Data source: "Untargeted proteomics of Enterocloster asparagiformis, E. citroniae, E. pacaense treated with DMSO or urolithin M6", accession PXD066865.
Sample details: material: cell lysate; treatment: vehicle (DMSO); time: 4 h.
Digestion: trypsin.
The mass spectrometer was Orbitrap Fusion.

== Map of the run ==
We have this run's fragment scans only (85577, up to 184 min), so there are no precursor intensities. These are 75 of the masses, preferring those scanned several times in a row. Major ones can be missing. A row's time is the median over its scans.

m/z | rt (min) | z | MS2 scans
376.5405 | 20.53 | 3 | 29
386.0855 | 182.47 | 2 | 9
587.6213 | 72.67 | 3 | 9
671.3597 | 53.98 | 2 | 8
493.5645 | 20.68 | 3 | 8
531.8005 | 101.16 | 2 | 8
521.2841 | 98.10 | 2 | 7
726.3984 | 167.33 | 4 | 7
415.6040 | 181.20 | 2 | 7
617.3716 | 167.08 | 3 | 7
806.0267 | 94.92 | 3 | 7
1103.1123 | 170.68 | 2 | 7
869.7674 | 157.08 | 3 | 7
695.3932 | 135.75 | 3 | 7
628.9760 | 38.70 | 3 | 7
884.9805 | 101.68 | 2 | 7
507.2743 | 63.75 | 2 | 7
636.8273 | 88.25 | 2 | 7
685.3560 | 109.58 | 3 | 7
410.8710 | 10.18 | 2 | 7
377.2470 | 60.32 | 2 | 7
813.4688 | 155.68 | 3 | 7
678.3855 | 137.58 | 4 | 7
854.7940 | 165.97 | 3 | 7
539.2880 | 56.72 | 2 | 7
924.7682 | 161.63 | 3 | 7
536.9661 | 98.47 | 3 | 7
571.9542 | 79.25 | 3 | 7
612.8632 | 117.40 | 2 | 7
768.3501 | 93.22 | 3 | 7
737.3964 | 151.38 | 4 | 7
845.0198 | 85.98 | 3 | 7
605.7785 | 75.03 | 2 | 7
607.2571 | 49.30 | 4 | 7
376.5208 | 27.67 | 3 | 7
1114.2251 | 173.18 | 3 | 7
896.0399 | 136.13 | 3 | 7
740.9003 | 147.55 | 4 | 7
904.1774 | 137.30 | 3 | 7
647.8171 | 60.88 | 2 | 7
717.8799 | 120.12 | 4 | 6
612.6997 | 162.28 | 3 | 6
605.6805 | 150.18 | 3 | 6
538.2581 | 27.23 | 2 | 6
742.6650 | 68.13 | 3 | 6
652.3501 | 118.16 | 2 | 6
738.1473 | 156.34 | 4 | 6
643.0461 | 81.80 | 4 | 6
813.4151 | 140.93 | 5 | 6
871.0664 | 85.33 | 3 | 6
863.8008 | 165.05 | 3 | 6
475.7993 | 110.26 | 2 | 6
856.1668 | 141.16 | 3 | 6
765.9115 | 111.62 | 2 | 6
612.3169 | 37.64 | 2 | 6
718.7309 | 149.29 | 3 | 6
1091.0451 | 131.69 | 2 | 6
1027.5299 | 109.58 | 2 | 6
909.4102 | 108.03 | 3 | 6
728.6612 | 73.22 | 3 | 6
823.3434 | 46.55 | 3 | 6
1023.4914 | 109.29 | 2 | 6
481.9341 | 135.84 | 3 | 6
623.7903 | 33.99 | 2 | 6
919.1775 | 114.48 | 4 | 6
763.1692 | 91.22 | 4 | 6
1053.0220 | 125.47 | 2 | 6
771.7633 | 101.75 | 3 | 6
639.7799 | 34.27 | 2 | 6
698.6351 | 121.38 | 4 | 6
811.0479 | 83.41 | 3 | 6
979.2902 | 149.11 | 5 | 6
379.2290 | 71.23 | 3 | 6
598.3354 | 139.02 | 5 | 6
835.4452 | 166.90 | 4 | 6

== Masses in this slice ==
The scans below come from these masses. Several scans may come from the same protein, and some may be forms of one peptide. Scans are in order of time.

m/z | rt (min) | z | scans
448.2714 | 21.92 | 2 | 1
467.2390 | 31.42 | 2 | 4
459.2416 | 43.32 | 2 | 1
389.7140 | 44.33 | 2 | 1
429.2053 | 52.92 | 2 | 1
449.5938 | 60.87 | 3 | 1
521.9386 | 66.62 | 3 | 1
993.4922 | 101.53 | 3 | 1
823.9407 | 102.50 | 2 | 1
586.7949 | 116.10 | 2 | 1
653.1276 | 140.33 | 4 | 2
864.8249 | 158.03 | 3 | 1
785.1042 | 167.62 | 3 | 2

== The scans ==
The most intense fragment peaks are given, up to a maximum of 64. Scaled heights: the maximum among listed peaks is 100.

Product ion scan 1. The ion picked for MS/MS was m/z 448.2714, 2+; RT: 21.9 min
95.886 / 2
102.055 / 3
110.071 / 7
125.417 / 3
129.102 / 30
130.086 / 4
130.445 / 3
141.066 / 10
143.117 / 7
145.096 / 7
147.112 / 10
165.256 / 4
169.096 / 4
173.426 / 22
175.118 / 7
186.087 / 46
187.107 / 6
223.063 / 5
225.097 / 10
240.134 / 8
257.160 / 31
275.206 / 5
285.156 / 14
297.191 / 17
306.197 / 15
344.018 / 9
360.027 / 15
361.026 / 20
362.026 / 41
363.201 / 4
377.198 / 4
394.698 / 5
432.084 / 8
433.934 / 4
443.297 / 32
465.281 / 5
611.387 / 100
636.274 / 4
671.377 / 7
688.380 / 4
Interpreted peaks: y1-18 129.102; y1-17 130.086; y1 147.112; int(PA) 169.096; b3 186.087; int(APA) 240.134; a4 257.160; y2 275.206; b4 285.156; int(PAK) 297.191; y6^2 306.197; y4 443.297; int(PAPAK) 465.281; y6 611.387
Best candidate: GGAVPAPAKK (0.85) / another sequence or form (0.15)
Protein: Uncharacterized protein (CLOSTASPAR_05516, C0D8B8, [Clostridium] asparagiforme)

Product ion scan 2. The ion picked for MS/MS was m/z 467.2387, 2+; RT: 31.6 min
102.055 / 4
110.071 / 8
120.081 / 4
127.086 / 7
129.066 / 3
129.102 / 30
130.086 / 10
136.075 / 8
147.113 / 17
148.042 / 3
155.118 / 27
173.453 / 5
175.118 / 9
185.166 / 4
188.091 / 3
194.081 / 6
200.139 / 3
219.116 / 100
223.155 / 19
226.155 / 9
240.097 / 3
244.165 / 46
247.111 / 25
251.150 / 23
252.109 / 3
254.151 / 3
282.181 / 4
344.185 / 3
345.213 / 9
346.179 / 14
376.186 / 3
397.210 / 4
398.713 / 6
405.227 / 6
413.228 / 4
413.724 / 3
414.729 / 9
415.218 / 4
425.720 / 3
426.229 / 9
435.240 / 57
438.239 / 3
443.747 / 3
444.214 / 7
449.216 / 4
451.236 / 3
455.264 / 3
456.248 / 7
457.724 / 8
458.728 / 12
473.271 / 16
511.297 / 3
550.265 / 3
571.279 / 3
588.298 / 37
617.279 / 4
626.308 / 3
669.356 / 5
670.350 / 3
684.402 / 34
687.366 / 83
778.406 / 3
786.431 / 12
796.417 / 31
Interpreted peaks: y1-18 129.102; y1-17 130.086; y1 147.113; a2 219.116; y2-18 226.155; y2 244.165; b2 247.111; b3-64 282.181; y6^2 344.185; y3 345.213; b3 346.179; b4-64 397.210; prec-64^2 435.240; y4-18 455.264; y4-17 456.248; prec-17^2 458.728; y4 473.271; y5 588.298; y6-18 669.356; y6 687.366; y7 786.431
Best candidate: M[+15.9949]VVDQTPK (0.99)
Protein: Uncharacterized protein (CLOSTASPAR_05516, C0D8B8, [Clostridium] asparagiforme)

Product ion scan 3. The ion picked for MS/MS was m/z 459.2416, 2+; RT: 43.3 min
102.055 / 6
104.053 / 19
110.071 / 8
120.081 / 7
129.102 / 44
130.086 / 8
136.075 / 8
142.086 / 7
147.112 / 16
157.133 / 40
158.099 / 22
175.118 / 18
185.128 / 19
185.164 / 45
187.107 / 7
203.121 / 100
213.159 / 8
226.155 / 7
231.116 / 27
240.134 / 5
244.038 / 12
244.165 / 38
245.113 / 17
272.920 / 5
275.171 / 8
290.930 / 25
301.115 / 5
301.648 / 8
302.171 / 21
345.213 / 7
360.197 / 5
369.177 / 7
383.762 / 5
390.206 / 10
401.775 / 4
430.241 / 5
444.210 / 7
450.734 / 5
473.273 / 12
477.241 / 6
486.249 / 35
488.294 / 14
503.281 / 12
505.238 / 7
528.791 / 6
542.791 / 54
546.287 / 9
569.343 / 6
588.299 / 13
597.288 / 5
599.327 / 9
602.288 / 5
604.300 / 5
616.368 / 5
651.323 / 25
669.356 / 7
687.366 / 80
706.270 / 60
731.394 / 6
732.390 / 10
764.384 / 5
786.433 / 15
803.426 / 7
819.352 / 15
Compared with scan 2, the neutral mass is about 15.99 Da lighter. Shared peaks include that scan's y1, y2, y3, y4, y5, y6 and y7. Moved by the same mass: that scan's b2 to 231.116.
Interpreted peaks: Imm-M 104.053; y1-18 129.102; y1-17 130.086; y1 147.112; a2 203.121; y2-18 226.155; b2 231.116; y2 244.165; y3 345.213; int(VDQT) 444.210; y4 473.273; y5 588.299; y6-18 669.356; y6 687.366; y7 786.433
Best candidate: MVVDQTPK (0.99)
Protein: Uncharacterized protein (CLOSTASPAR_05516, C0D8B8, [Clostridium] asparagiforme)

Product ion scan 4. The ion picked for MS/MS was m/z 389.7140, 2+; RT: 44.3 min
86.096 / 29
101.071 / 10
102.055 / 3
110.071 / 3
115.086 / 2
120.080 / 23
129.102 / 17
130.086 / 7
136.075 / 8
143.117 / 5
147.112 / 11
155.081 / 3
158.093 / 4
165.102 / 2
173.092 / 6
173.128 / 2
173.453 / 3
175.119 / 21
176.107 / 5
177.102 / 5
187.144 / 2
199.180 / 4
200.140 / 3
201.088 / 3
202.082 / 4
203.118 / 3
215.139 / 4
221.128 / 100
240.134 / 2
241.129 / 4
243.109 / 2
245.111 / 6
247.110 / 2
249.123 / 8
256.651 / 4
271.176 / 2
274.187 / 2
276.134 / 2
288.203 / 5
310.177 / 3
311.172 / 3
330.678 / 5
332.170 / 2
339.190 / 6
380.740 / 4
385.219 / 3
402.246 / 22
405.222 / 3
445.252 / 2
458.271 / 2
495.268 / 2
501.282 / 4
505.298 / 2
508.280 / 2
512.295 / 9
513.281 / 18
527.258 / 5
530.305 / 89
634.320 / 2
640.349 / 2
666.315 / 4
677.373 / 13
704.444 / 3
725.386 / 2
Interpreted peaks: -
Best candidate: none found

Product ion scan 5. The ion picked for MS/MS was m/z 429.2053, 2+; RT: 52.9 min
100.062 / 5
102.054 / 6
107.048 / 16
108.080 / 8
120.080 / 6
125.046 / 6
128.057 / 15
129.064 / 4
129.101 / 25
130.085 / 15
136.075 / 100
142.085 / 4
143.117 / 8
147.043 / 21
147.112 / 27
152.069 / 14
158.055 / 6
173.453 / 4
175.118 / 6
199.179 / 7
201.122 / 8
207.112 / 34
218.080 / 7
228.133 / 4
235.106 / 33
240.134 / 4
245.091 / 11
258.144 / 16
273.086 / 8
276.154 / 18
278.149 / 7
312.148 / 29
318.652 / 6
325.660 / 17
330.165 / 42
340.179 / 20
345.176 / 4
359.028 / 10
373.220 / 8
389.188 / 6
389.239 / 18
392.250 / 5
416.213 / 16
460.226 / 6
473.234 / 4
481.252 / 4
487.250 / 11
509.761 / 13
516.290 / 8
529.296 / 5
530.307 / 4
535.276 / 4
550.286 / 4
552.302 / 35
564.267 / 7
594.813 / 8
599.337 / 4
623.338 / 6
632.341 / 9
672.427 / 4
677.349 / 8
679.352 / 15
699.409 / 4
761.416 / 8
Interpreted peaks: -
Best candidate: unassigned

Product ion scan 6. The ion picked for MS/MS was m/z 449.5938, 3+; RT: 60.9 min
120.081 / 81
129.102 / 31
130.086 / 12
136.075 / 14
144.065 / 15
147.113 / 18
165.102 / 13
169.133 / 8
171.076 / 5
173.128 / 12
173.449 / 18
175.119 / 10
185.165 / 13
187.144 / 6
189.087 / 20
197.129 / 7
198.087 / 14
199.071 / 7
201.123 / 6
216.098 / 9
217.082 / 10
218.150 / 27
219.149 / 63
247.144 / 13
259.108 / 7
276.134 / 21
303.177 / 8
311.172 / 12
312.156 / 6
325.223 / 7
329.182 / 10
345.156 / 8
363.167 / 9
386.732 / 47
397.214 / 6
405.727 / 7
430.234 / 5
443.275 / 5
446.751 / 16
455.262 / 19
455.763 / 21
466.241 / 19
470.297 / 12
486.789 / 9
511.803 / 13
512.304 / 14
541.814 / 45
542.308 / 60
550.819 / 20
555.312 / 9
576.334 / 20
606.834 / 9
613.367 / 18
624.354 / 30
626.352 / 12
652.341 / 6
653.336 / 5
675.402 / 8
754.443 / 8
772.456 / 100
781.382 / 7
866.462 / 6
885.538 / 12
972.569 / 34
Interpreted peaks: Imm-F 120.081; y1-18 129.102; y1-17 130.086; y1 147.113; int(PV-28) 169.133; int(PV) 197.129; int(QS-18) 198.087; y2-17 201.123; int(QS) 216.098; y2 218.150; a2 219.149; b2 247.144; int(FQ) 276.134; int(PVK) 325.223; y3-18 329.182; int(FQS-18) 345.156; int(FQS) 363.167; y7^2 386.732; y4-18 430.234; y8^2 443.275; y9^2 486.789; y10-18^2 541.814; y10-17^2 542.308; y10^2 550.819; int(PVKTE) 555.312; y5 576.334; y11^2 624.354; int(PVKTEA) 626.352; y6 675.402; y7-18 754.443; y7 772.456; y8 885.538; y9 972.569
Best candidate: VFQSLPVKTEAK (0.99)
Protein: Uncharacterized protein (CLOSTASPAR_05516, C0D8B8, [Clostridium] asparagiforme)

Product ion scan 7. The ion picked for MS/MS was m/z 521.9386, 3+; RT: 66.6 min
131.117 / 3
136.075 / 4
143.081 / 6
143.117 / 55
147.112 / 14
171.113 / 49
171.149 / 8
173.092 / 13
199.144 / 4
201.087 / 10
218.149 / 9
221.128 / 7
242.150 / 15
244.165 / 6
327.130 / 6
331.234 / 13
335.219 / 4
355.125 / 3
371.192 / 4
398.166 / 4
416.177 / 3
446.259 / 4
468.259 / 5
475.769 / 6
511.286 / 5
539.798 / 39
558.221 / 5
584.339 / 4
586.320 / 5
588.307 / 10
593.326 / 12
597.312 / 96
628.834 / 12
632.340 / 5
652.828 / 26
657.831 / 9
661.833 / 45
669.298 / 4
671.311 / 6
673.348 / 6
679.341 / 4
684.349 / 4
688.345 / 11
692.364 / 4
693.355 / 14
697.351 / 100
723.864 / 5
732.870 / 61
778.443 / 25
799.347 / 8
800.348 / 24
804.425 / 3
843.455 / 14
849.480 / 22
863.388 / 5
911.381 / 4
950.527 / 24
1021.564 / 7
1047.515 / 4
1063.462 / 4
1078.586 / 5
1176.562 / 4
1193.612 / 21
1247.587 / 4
Interpreted peaks: -
Best candidate: no confident match

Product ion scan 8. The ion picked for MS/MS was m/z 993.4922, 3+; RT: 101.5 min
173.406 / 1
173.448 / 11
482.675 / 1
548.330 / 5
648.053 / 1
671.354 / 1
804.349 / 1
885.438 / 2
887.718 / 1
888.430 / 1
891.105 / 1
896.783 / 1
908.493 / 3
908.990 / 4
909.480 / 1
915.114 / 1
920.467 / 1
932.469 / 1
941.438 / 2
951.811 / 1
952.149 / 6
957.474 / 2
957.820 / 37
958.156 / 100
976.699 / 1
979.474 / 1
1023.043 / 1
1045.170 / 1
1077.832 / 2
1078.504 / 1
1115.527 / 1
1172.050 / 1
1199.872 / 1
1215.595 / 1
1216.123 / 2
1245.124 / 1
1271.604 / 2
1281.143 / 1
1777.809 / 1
Interpreted peaks: -
Best candidate: no confident match

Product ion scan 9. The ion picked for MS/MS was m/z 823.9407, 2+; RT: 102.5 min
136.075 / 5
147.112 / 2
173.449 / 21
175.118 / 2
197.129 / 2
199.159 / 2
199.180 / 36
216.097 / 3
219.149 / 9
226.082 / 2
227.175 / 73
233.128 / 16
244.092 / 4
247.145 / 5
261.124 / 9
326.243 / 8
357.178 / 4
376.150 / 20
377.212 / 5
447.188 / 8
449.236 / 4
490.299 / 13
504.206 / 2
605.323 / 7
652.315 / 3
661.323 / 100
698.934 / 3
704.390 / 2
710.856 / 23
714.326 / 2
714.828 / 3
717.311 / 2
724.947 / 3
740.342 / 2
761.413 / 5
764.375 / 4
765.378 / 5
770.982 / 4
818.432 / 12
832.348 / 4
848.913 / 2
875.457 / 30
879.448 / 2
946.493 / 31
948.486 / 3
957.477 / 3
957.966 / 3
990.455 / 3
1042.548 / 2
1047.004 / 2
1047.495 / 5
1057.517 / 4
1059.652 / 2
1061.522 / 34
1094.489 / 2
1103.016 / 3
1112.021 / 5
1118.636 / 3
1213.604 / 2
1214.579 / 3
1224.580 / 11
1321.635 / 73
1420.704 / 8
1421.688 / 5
Interpreted peaks: Imm-Y 136.075; y1 175.118; int(VP) 197.129; a2 199.180; b2 227.175; int(PY-28) 233.128; int(DAG) 244.092; int(PY) 261.124; b3 326.243; int(PYD) 376.150; y3 377.212; int(PYDA) 447.188; y4 490.299; int(PYDAG) 504.206; y5 605.323; y13-18^2 652.315; y13^2 661.323; y6 704.390; y14^2 710.856; y7 761.413; y8 818.432; y9 875.457; y10 946.493; b11 1042.548; y11 1061.522; y12 1224.580; y13 1321.635; y14 1420.704
Best candidate: IIVPYDAGGGVDITTR (0.99)
Protein: Tripartite tricarboxylate transporter substrate binding protein (CLOSTASPAR_01193, C0CW39, [Clostridium] asparagiforme)

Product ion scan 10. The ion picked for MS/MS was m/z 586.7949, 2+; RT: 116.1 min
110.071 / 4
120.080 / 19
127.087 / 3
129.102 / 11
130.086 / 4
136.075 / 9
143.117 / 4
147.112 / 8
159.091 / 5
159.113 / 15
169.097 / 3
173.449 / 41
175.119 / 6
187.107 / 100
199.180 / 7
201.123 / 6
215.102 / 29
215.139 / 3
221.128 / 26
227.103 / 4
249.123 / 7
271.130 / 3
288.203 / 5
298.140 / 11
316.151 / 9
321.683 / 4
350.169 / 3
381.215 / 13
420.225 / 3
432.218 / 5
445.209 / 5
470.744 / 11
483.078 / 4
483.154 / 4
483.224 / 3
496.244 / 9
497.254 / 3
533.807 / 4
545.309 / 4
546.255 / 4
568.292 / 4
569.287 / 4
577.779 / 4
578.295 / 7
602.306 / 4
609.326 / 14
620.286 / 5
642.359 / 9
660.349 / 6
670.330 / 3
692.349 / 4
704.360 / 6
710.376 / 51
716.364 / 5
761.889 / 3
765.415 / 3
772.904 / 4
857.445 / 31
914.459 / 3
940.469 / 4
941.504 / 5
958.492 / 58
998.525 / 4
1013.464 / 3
Interpreted peaks: Imm-F 120.080; y1-18 129.102; y1-17 130.086; y1 147.112; a2 187.107; int(VT) 201.123; b2 215.102; int(TL) 215.139; int(TF-28) 221.128; int(TF) 249.123; b3-18 298.140; b3 316.151; int(TFT) 350.169; y3 381.215; y7-18^2 420.225; b4-18 445.209; y8-18^2 470.744; y4 496.244; b5-18 546.255; y5 609.326; y6 710.376; y7 857.445; y8 958.492
Best candidate: DVTFTLDSFK (0.99)
Protein: Tripartite tricarboxylate transporter substrate binding protein (CLOSTASPAR_01193, C0CW39, [Clostridium] asparagiforme)

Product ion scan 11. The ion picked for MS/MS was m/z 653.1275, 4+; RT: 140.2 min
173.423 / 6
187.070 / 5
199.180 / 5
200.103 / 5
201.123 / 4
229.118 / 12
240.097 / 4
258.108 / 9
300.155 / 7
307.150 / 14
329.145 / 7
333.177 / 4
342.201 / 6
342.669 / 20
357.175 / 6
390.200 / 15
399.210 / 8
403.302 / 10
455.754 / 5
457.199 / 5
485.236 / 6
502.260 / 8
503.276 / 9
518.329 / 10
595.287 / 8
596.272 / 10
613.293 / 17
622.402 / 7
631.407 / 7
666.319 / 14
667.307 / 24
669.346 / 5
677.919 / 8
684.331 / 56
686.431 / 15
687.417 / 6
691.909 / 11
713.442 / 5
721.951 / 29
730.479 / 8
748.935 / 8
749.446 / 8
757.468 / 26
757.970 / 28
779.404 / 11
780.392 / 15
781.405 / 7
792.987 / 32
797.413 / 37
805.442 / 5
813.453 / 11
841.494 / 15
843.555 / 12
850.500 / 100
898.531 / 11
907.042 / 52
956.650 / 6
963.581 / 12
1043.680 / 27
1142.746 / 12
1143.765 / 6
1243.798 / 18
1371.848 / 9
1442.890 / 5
Interpreted peaks: int(DA) 187.070; int(QA) 200.103; int(TV) 201.123; int(VE) 229.118; int(EQ-18) 240.097; int(EQ) 258.108; int(IDA) 300.155; int(DAAA) 329.145; int(LID) 342.201; b3 357.175; y3 403.302; b4 485.236; y4 518.329; b5-18 595.287; b5-17 596.272; b5 613.293; y11^2 622.402; y5 631.407; b6-18 666.319; b6-17 667.307; y12-17^2 677.919; b6 684.331; y12^2 686.431; y13^2 721.951; y6 730.479; y14^2 757.468; y14^2 M+1 757.970; b7-18 779.404; b7-17 780.392; y15^2 792.987; b7 797.413; y16-18^2 841.494; y16^2 850.500; y17-17^2 898.531; y17^2 907.042; y8 956.650; y18^2 963.581; y9 1043.680; y10 1142.746; y11 1243.798; y12 1371.848; y13 1442.890
Best candidate: QVEQQALIDAAAQTVSLLVIDKKK (0.98)
Protein: Uncharacterized protein (CLOSTASPAR_05516, C0D8B8, [Clostridium] asparagiforme)

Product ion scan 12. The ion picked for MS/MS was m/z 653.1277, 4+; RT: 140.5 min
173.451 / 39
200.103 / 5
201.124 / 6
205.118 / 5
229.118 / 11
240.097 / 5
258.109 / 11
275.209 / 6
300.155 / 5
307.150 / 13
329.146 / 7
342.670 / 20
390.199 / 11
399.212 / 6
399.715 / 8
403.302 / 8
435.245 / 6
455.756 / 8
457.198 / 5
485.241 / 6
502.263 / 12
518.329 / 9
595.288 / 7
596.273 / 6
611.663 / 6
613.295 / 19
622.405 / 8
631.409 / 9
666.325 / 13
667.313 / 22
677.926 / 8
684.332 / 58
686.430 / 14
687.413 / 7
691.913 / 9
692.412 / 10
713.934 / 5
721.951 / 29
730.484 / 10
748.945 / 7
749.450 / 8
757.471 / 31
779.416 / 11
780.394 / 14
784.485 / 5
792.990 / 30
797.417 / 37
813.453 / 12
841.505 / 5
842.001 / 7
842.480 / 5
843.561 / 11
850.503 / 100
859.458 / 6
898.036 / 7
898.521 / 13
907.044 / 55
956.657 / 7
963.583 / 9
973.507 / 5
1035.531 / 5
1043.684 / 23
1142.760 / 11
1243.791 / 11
Same precursor as scan 11 and at about the same time. Shared peaks include that scan's y11^2, y12^2, y13^2, y14^2, y15^2, y16^2, y17^2 and y18^2.
Interpreted peaks: y4^3 173.451; int(QA) 200.103; int(TV) 201.124; int(VE) 229.118; int(EQ-18) 240.097; int(EQ) 258.109; y2 275.209; int(IDA) 300.155; int(DAAA) 329.146; y3 403.302; b4 485.241; y4 518.329; b5-18 595.288; b5-17 596.273; b5 613.295; y11^2 622.405; y5 631.409; b6-18 666.325; b6-17 667.313; y12-17^2 677.926; b6 684.332; y12^2 686.430; y13^2 721.951; y6 730.484; y14^2 757.471; b7-18 779.416; b7-17 780.394; y15-17^2 784.485; y15^2 792.990; b7 797.417; y16-18^2 841.505; y16-17^2 842.001; y7 843.561; y16^2 850.503; y17-18^2 898.036; y17-17^2 898.521; y17^2 907.044; y8 956.657; y18^2 963.583; y9 1043.684; y10 1142.760; y11 1243.791
Best candidate: QVEQQALIDAAAQTVSLLVIDKKK (0.98)
Protein: Uncharacterized protein (CLOSTASPAR_05516, C0D8B8, [Clostridium] asparagiforme)

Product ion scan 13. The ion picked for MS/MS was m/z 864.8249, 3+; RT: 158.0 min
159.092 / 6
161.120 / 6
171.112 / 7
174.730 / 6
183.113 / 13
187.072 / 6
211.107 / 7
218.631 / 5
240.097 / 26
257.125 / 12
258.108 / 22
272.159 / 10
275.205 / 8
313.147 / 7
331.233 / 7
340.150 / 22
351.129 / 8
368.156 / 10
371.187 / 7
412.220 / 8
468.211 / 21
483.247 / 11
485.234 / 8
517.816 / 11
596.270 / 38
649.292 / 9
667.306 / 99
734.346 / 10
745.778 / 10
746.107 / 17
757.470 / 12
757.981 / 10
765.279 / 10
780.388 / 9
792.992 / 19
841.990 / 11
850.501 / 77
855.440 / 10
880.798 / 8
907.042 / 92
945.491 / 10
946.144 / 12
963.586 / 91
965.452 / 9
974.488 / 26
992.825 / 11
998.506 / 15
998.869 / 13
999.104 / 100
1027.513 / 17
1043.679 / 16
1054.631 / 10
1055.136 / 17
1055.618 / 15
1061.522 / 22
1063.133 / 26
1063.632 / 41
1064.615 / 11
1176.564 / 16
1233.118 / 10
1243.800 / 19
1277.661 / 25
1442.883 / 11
Relative to scan 11, this peptide measures about 17.03 Da lighter. Recurring here: that scan's y9, y11, y13, y14^2, y15^2, y16^2, y17^2 and y18^2. Moved by the same mass: that scan's b3 to 340.150, b4 to 468.211, b5 to 596.270, b6 to 667.306, b7 to 780.388.
Interpreted peaks: a2 183.113; int(DA) 187.072; b2 211.107; int(EQ-18) 240.097; int(QQ) 257.125; int(EQ) 258.108; y2 275.205; b3 340.150; b4 468.211; int(VEQQ) 485.234; b5 596.270; b6-18 649.292; b6 667.306; y14^2 757.470; b7 780.388; y15^2 792.992; y16-17^2 841.990; y16^2 850.501; y17^2 907.042; y18^2 963.586; y19^2 999.104; y9 1043.679; y20-17^2 1054.631; y20-17^2 M+1 1055.136; b10-18 1061.522; y20^2 1063.133; y20^2 M+1 1063.632; y11 1243.800; y13 1442.883
Best candidate: [-17.0265]-QVEQQALIDAAAQTVSLLVIDKKK (0.99)
Protein: Uncharacterized protein (CLOSTASPAR_05516, C0D8B8, [Clostridium] asparagiforme)

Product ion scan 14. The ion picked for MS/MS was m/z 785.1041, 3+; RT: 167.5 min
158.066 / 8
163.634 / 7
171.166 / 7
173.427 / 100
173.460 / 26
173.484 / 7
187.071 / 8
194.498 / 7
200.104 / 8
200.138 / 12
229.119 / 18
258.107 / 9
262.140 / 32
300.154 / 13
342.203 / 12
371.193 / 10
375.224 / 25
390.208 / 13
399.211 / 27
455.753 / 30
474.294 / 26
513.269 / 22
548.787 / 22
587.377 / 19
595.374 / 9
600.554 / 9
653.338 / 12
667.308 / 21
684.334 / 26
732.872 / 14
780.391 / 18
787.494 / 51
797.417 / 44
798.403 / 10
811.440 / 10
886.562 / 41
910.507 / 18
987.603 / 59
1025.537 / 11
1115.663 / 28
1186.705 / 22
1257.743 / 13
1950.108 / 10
Against scan 11, the neutral mass is about 256.19 Da lighter. The peaks in common include scan 11's b6 and b7. Shifted by that mass: scan 11's y4 to 262.140 (y2 here), y5 to 375.224 (y3 here), y6 to 474.294 (y4 here), y9 to 787.494 (y7 here), y10 to 886.562 (y8 here).
Interpreted peaks: int(DA) 187.071; int(QA) 200.104; a2 200.138; int(VE) 229.119; int(EQ) 258.107; y2 262.140; int(IDA) 300.154; int(LID) 342.203; int(IDAA) 371.193; y3 375.224; y4 474.294; y5 587.377; b6-17 667.308; b6 684.334; b7-17 780.391; y7 787.494; b7 797.417; y8 886.562; b8 910.507; y9 987.603; b9 1025.537; y10 1115.663; y11 1186.705; y12 1257.743
Best candidate: QVEQQALIDAAAQTVSLLVIDK (0.99)
Protein: Uncharacterized protein (CLOSTASPAR_05516, C0D8B8, [Clostridium] asparagiforme)

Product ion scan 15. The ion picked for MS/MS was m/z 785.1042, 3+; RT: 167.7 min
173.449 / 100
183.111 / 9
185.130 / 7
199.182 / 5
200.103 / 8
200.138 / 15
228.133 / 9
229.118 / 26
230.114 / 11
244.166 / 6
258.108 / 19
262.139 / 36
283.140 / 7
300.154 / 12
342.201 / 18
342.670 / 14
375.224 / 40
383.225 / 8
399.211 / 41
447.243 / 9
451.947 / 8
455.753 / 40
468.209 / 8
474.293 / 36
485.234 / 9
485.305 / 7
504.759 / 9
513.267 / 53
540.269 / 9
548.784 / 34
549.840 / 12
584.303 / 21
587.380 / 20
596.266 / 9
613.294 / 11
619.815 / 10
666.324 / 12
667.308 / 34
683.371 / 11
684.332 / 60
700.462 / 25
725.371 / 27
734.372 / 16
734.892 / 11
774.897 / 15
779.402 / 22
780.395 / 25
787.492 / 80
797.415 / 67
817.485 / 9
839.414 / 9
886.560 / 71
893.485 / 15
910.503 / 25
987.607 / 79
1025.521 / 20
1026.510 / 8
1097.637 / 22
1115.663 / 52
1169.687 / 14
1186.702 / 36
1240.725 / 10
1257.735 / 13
Same precursor as scan 14 and at about the same time. The peaks in common include that scan's y4, y5, y7, y8, y9, y10, y11 and y12.
Interpreted peaks: int(AL) 185.130; int(QA) 200.103; a2 200.138; b2 228.133; int(VE) 229.118; int(QT) 230.114; int(EQ) 258.108; y2 262.139; int(IDA) 300.154; int(LID) 342.201; y3 375.224; b4-17 468.209; y4 474.293; b4 485.234; y9-18^2 485.305; y5 587.380; b5-17 596.266; b5 613.294; b6-18 666.324; b6-17 667.308; b6 684.332; y6 700.462; b7-18 779.402; b7-17 780.395; y7 787.492; b7 797.415; y8 886.560; b8-17 893.485; b8 910.503; y9 987.607; b9 1025.521; y10 1115.663; y11-17 1169.687; y11 1186.702; y12-17 1240.725; y12 1257.735
Best candidate: QVEQQALIDAAAQTVSLLVIDK (0.99)
Protein: Uncharacterized protein (CLOSTASPAR_05516, C0D8B8, [Clostridium] asparagiforme)

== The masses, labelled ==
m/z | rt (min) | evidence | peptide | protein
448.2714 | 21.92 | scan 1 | GGAVPAPAKK | Uncharacterized protein (C0D8B8)
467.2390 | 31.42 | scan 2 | M[+15.9949]VVDQTPK | Uncharacterized protein (C0D8B8)
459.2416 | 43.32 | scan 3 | MVVDQTPK | Uncharacterized protein (C0D8B8)
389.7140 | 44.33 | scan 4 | unassigned | -
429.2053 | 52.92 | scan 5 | unassigned | -
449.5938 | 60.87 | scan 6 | VFQSLPVKTEAK | Uncharacterized protein (C0D8B8)
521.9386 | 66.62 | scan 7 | unassigned | -
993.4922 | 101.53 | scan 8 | unassigned | -
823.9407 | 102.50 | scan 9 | IIVPYDAGGGVDITTR | Tripartite tricarboxylate transporter substrate binding protein (C0CW39)
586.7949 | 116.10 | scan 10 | DVTFTLDSFK | Tripartite tricarboxylate transporter substrate binding protein (C0CW39)
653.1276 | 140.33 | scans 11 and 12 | QVEQQALIDAAAQTVSLLVIDKKK | Uncharacterized protein (C0D8B8)
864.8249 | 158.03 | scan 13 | [-17.0265]-QVEQQALIDAAAQTVSLLVIDKKK | Uncharacterized protein (C0D8B8)
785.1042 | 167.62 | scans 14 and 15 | QVEQQALIDAAAQTVSLLVIDK | Uncharacterized protein (C0D8B8)

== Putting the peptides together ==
- Scans 1, 2, 3, 6, 11, 12, 13, 14 and 15: 5 peptides of Uncharacterized protein (CLOSTASPAR_05516, C0D8B8, [Clostridium] asparagiforme). These scans cover residues 36-59, 70-77, 104-115 and 131-140 of its 158 residues.
- Scans 9 and 10: 2 peptides of Tripartite tricarboxylate transporter substrate binding protein (CLOSTASPAR_01193, C0CW39, [Clostridium] asparagiforme). These scans cover residues 67-82 and 140-149 of its 352 residues.